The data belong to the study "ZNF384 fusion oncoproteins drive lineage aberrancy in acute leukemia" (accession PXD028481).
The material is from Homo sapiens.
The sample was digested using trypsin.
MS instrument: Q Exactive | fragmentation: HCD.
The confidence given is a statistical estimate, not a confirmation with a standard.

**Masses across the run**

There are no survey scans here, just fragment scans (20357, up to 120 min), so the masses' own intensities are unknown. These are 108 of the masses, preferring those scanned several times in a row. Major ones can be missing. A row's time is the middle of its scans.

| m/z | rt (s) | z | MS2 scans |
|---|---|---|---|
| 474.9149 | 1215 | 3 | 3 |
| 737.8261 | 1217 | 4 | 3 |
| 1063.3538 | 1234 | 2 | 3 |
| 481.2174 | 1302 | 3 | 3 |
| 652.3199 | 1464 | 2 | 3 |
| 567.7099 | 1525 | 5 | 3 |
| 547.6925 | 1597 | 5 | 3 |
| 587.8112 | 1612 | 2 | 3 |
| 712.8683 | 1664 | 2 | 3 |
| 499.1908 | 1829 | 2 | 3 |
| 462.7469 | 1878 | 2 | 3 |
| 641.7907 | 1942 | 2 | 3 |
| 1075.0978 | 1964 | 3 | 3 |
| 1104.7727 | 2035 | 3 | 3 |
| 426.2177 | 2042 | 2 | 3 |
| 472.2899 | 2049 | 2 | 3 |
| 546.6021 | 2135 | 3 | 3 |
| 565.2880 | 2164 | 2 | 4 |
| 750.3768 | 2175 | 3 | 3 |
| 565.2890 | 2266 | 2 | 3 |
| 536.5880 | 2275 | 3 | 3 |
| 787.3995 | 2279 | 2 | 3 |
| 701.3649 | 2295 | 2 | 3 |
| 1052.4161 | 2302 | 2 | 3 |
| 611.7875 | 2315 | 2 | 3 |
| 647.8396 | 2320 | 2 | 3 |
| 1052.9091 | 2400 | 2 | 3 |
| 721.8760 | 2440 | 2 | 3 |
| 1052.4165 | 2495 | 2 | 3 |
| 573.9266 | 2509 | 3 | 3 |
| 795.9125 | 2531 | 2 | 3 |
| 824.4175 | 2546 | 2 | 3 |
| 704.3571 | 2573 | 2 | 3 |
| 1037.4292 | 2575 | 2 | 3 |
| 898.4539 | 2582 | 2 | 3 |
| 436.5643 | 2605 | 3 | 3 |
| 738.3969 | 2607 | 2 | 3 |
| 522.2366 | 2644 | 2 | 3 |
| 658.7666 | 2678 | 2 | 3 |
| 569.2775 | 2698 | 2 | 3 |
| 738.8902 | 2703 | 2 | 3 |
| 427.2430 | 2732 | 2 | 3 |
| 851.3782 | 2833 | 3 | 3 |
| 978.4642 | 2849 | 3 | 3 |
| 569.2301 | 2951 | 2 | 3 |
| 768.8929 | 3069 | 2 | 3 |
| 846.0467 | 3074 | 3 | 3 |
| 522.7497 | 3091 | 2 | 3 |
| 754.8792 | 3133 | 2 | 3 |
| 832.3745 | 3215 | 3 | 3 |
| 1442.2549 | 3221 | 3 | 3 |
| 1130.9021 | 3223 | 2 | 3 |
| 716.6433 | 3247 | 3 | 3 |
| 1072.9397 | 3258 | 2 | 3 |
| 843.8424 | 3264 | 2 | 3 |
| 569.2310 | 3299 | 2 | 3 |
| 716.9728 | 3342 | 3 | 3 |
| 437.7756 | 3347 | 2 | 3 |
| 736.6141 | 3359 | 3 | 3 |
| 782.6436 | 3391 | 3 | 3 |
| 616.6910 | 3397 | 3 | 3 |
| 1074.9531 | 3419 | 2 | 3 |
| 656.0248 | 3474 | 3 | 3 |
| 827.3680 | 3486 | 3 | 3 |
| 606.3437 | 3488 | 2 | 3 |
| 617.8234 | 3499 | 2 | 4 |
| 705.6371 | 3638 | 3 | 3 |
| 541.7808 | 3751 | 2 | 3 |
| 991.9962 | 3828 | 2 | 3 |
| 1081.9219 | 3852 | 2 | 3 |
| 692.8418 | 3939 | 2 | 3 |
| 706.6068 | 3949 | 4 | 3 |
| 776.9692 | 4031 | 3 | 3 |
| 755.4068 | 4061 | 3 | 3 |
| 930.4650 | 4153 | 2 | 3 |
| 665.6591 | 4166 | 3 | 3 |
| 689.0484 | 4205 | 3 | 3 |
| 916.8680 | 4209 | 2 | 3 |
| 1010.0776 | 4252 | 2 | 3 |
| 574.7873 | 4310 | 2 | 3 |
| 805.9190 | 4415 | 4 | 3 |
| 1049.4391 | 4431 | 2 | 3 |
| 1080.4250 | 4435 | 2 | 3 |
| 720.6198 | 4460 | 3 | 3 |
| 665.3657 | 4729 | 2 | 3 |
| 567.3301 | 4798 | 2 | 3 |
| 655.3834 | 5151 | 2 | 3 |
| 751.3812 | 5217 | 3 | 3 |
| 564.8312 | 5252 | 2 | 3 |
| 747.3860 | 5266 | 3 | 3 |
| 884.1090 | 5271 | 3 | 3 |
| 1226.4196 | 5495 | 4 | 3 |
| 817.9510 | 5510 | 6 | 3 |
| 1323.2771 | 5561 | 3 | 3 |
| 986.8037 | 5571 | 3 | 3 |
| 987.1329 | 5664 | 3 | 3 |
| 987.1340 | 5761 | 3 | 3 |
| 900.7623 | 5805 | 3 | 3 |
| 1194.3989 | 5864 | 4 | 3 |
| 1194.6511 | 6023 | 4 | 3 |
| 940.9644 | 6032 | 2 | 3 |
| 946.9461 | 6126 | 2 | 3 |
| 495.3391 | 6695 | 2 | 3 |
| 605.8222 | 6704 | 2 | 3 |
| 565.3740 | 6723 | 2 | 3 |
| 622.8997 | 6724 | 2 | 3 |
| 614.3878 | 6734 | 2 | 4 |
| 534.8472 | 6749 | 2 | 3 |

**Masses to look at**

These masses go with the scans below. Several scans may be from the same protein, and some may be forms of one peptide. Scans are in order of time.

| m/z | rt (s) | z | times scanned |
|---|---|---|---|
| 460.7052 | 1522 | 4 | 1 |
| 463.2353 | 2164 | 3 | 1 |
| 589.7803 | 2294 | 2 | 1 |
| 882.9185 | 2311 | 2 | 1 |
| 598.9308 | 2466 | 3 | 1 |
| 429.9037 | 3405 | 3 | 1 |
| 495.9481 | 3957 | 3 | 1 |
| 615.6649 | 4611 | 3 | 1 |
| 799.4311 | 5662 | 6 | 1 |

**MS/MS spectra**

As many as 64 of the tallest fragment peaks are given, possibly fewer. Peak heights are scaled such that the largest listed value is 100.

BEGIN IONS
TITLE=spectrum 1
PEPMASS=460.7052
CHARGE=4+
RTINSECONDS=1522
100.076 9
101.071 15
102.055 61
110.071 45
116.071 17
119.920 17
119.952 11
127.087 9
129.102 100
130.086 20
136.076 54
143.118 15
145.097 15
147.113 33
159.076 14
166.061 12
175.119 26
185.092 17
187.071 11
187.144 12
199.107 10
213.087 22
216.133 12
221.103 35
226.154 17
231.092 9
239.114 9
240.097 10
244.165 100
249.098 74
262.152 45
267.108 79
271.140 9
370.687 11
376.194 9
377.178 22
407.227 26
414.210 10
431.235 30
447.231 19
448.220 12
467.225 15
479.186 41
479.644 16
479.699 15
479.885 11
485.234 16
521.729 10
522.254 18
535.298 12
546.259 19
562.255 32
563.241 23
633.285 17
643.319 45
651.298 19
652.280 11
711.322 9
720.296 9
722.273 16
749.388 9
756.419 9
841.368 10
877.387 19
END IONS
Ion assignments: 147.113 [y1 +K] | 244.165 [y2 +P] | 407.227 [y3 +Y] | 522.254 [y4 +D] | 651.298 [y5 +E] | 877.387 [y7 +PE] | 267.108 [b2 +EH] | 479.186 [b4 +PD] | 240.097 [b4++] | 720.296 [b7 +PGS] | 129.102 [y1-H2O] | 130.086 [y1-NH3] | 226.154 [y2-H2O] | 633.285 [y5-H2O] | 249.098 [b2-H2O] | 231.092 [b4-H2O++] | 521.729 [b10-H2O++] | 102.055 [a1] | 239.114 [a2] | 185.092 [PD-CO internal] | 213.087 [PD internal] | 216.133 [SK internal] | 485.234 [PGSKD internal] | 110.071 [immonium H] | 136.076 [immonium Y]
Possible peptides:
* EHPDPGSKDPEEDYPK (confidence 0.99)

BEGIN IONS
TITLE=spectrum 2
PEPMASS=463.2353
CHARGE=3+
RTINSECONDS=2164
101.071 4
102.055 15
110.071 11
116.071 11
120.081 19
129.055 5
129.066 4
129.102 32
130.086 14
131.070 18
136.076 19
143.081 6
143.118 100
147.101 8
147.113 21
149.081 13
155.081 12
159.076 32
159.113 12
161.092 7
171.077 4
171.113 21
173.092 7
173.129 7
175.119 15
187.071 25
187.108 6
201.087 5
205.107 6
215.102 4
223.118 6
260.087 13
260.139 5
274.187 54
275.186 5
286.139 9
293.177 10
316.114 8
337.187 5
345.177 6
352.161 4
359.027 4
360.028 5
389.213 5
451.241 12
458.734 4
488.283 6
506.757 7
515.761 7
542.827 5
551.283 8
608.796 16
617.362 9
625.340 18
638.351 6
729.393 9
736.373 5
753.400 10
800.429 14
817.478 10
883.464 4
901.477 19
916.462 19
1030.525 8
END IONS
Ion assignments: 175.119 [y1 +R] | 274.187 [y2 +V] | 389.213 [y3 +D] | 488.283 [y4 +V] | 625.340 [y5 +H] | 753.400 [y6 +Q] | 916.462 [y7 +Y] | 458.734 [y7++] | 187.108 [b2 +VS] | 736.373 [y6-NH3] | 159.113 [a2] | 260.087 [SDG internal] | 286.139 [DGI internal] | 352.161 [HVD internal] | 101.071 [immonium Q] | 110.071 [immonium H] | 136.076 [immonium Y]
Possible peptides:
* VSDGIYQHVDVR (confidence 0.99)

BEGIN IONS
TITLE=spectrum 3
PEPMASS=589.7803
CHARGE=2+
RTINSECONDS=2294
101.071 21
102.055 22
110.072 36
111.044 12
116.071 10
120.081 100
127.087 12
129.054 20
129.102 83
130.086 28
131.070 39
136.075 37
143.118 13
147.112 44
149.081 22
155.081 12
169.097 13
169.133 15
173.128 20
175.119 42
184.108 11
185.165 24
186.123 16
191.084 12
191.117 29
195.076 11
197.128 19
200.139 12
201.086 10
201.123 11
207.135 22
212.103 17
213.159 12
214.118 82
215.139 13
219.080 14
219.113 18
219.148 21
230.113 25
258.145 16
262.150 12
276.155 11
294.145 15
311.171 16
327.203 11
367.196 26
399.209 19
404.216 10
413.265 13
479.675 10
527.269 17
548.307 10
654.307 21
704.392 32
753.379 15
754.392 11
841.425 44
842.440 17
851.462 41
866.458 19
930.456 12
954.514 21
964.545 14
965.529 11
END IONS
Ion assignments: 147.112 [y1 +K] | 276.155 [y2 +E] | 404.216 [y3 +Q] | 219.080 [b2 +M[+15.9949]A] | 129.102 [y1-H2O] | 130.086 [y1-NH3] | 258.145 [y2-H2O] | 155.081 [b2-CH4SO] | 191.084 [a2] | 101.071 [immonium Q] | 102.055 [immonium E]
Possible peptides:
* M[+15.9949]AEQWLQEK (confidence 0.90)
Apparently also in the isolation window: VNIFGVESGKK, charge 2, m/z 589.33; its peaks: 214.118 [b2] | 327.203 [b3] | 548.307 [y5] | 704.392 [y7] | 851.462 [y8] | 964.545 [y9]

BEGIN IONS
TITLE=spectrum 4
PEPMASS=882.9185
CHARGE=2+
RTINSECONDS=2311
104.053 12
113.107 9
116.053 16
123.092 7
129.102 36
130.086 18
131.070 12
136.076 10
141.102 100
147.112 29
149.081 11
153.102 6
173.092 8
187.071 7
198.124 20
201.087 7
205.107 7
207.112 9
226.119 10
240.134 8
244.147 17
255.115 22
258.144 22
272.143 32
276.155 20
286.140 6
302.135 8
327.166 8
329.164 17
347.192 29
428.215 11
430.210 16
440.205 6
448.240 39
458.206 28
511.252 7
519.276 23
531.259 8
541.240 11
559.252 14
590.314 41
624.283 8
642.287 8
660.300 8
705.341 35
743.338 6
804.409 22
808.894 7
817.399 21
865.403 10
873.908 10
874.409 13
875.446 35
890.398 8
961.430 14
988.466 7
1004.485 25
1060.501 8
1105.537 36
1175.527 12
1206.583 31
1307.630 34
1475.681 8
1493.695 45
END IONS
Ion assignments: nothing assigned
Possible peptides: unknown

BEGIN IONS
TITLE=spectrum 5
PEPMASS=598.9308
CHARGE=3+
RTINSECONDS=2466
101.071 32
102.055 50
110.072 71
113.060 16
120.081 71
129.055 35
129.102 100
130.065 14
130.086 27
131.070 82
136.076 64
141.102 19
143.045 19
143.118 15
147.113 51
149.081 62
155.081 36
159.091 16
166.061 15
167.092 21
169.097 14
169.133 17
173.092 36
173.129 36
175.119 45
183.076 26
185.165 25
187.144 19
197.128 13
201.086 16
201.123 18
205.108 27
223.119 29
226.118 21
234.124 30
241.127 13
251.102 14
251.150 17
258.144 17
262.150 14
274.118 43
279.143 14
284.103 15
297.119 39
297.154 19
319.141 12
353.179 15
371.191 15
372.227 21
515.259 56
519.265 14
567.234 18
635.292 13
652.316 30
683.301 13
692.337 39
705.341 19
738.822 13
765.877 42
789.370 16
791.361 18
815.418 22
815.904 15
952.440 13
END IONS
Ion assignments: 147.113 [y1 +K] | 372.227 [y3 +PQ] | 519.265 [y4 +M[+15.9949]] | 567.234 [y10++] | 201.086 [b2 +EA] | 129.102 [y1-H2O] | 130.086 [y1-NH3] | 258.144 [y2-NH3] | 183.076 [b2-H2O] | 297.119 [b3-H2O] | 102.055 [a1] | 173.092 [a2] | 101.071 [immonium Q] | 110.072 [immonium H] | 120.081 [immonium F]
Possible peptides:
* EANFTVSSMHGDM[+15.9949]PQK (confidence 0.25)
* EANFTVSSM[+15.9949]HGDMPQK (confidence 0.15)
* other (confidence 0.60)
The site of the modification is ambiguous.

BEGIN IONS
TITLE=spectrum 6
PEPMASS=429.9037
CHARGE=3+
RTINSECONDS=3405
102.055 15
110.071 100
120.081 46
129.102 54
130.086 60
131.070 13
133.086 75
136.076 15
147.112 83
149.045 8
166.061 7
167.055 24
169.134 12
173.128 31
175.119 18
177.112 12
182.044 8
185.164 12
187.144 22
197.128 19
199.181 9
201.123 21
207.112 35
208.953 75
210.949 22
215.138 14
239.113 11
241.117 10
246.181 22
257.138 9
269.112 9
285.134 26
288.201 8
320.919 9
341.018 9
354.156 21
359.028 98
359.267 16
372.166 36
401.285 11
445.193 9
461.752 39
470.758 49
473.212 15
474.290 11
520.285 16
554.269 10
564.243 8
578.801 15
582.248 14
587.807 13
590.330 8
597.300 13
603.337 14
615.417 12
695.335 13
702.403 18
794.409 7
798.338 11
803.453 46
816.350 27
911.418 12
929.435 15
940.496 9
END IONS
Ion assignments: 147.112 [y1 +K] | 246.181 [y2 +V] | 359.267 [y3 +L] | 474.290 [y4 +D] | 603.337 [y5 +E] | 702.403 [y6 +V] | 803.453 [y7 +T] | 470.758 [y8++ +H] | 587.807 [y10++ +SF] | 201.123 [b2 +LS] | 929.435 [b8] | 129.102 [y1-H2O] | 130.086 [y1-NH3] | 461.752 [y8-H2O++] | 578.801 [y10-H2O++] | 911.418 [b8-H2O] | 173.128 [a2] | 239.113 [HT internal] | 257.138 [FH-CO internal] | 285.134 [FH internal] | 354.156 [SFH-H2O internal] | 372.166 [SFH internal] | 445.193 [TVED internal] | 473.212 [SFHT internal] | 102.055 [immonium E] | 110.071 [immonium H] | 120.081 [immonium F]
Possible peptides:
* LSFHTVEDLVK (confidence 0.99)

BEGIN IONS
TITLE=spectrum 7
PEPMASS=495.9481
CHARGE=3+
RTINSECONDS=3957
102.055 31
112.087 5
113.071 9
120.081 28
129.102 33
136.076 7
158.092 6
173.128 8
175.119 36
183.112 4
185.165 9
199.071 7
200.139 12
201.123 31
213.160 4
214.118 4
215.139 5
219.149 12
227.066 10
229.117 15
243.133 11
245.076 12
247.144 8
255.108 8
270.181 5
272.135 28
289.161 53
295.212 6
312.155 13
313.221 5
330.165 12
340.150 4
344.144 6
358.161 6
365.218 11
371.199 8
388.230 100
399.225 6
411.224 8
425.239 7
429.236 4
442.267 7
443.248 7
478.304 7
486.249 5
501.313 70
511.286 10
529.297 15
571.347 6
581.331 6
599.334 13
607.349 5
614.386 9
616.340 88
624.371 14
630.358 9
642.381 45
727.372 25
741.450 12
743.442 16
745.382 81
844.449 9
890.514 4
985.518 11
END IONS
Ion assignments: 175.119 [y1 +R] | 289.161 [y2 +N] | 388.230 [y3 +V] | 201.123 [b2 +LS] | 158.092 [y1-NH3] | 272.135 [y2-NH3] | 371.199 [y3-NH3] | 183.112 [b2-H2O] | 173.128 [a2] | 112.087 [immonium R-NH3]
Possible peptides:
* LSRRSISSPNVNR (confidence 0.80)
* other (confidence 0.20)

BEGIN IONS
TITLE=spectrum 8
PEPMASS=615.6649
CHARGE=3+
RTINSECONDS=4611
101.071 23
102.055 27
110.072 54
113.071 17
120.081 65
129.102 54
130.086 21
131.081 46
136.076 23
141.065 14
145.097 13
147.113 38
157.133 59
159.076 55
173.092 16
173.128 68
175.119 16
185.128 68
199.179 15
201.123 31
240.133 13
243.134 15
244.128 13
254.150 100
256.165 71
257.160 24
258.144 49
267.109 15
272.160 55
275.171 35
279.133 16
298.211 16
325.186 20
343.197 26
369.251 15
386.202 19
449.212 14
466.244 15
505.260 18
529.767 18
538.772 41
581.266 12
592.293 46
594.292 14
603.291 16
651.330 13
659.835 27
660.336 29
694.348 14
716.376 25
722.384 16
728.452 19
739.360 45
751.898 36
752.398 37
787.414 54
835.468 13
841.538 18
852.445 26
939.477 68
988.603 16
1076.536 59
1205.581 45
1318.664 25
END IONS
Ion assignments: 147.113 [y1 +K] | 275.171 [y2 +Q] | 505.260 [y4 +TE] | 592.293 [y5 +S] | 739.360 [y6 +F] | 852.445 [y7 +L] | 939.477 [y8 +S] | 1076.536 [y9 +H] | 538.772 [y9++] | 1205.581 [y10 +E] | 603.291 [y10++] | 1318.664 [y11 +L] | 659.835 [y11++] | 716.376 [y12++ +I] | 751.898 [y13++ +A] | 787.414 [y14++ +A] | 159.076 [b2 +AS] | 272.160 [b3 +L] | 343.197 [b4 +A] | 129.102 [y1-H2O] | 130.086 [y1-NH3] | 257.160 [y2-H2O] | 258.144 [y2-NH3] | 386.202 [y3-H2O] | 244.128 [y4-H2O++] | 529.767 [y9-H2O++] | 594.292 [y10-H2O++] | 141.065 [b2-H2O] | 254.150 [b3-H2O] | 325.186 [b4-H2O] | 131.081 [a2] | 157.133 [LA-CO internal] | 173.128 [SL-CO internal] | 185.128 [LA internal] | 201.123 [SL internal] | 243.134 [LE internal] | 256.165 [LAA internal] | 267.109 [EH internal] | 298.211 [AIL internal] | 369.251 [LAAI internal] | 101.071 [immonium Q] | 102.055 [immonium E] | 110.072 [immonium H] | 120.081 [immonium F] | 660.336 [y11++ iso1] | 752.398 [y13++ iso1]
Possible peptides:
* ASLAAILEHSLFSTEQK (confidence 0.99)

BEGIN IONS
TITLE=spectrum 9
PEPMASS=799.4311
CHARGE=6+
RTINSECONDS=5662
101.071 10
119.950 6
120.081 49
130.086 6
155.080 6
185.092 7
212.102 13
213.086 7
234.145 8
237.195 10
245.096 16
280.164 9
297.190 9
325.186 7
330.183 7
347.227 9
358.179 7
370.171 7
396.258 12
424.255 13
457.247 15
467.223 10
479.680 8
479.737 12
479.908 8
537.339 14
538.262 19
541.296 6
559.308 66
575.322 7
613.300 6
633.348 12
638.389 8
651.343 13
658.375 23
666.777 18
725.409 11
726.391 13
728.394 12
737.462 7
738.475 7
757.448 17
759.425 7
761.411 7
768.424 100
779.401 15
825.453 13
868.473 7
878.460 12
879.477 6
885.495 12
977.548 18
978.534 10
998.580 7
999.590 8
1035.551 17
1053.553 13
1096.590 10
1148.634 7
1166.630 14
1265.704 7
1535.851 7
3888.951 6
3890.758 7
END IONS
Ion assignments: nothing assigned
Possible peptides: no peptide assigned

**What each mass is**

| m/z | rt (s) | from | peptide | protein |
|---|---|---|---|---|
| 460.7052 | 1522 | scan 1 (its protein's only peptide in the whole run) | EHPDPGSKDPEEDYPK | ASH2L (rests on one peptide) |
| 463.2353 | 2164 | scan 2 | VSDGIYQHVDVR | SUPT6H |
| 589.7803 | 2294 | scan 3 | M[+15.9949]AEQWLQEK | SUPT6H |
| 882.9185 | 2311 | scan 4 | not assigned | - |
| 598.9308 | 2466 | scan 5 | EANFTVSSMHGDM[+15.9949]PQK (only a guess) | EIF4A3, if the peptide is right |
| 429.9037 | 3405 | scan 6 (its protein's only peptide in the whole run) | LSFHTVEDLVK | POLE (rests on one peptide) |
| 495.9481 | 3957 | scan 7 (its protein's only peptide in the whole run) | LSRRSISSPNVNR (uncertain) | KIF13B, if the peptide is right (rests on one peptide) |
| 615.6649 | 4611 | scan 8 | ASLAAILEHSLFSTEQK | MORC3 |
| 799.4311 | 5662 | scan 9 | not assigned | - |

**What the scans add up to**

- Scans 2 and 3: 2 peptides of Transcription elongation factor SPT6 (SUPT6H, Q7KZ85). These scans cover residues 1373-1384 and 1677-1685 of its 1726 residues.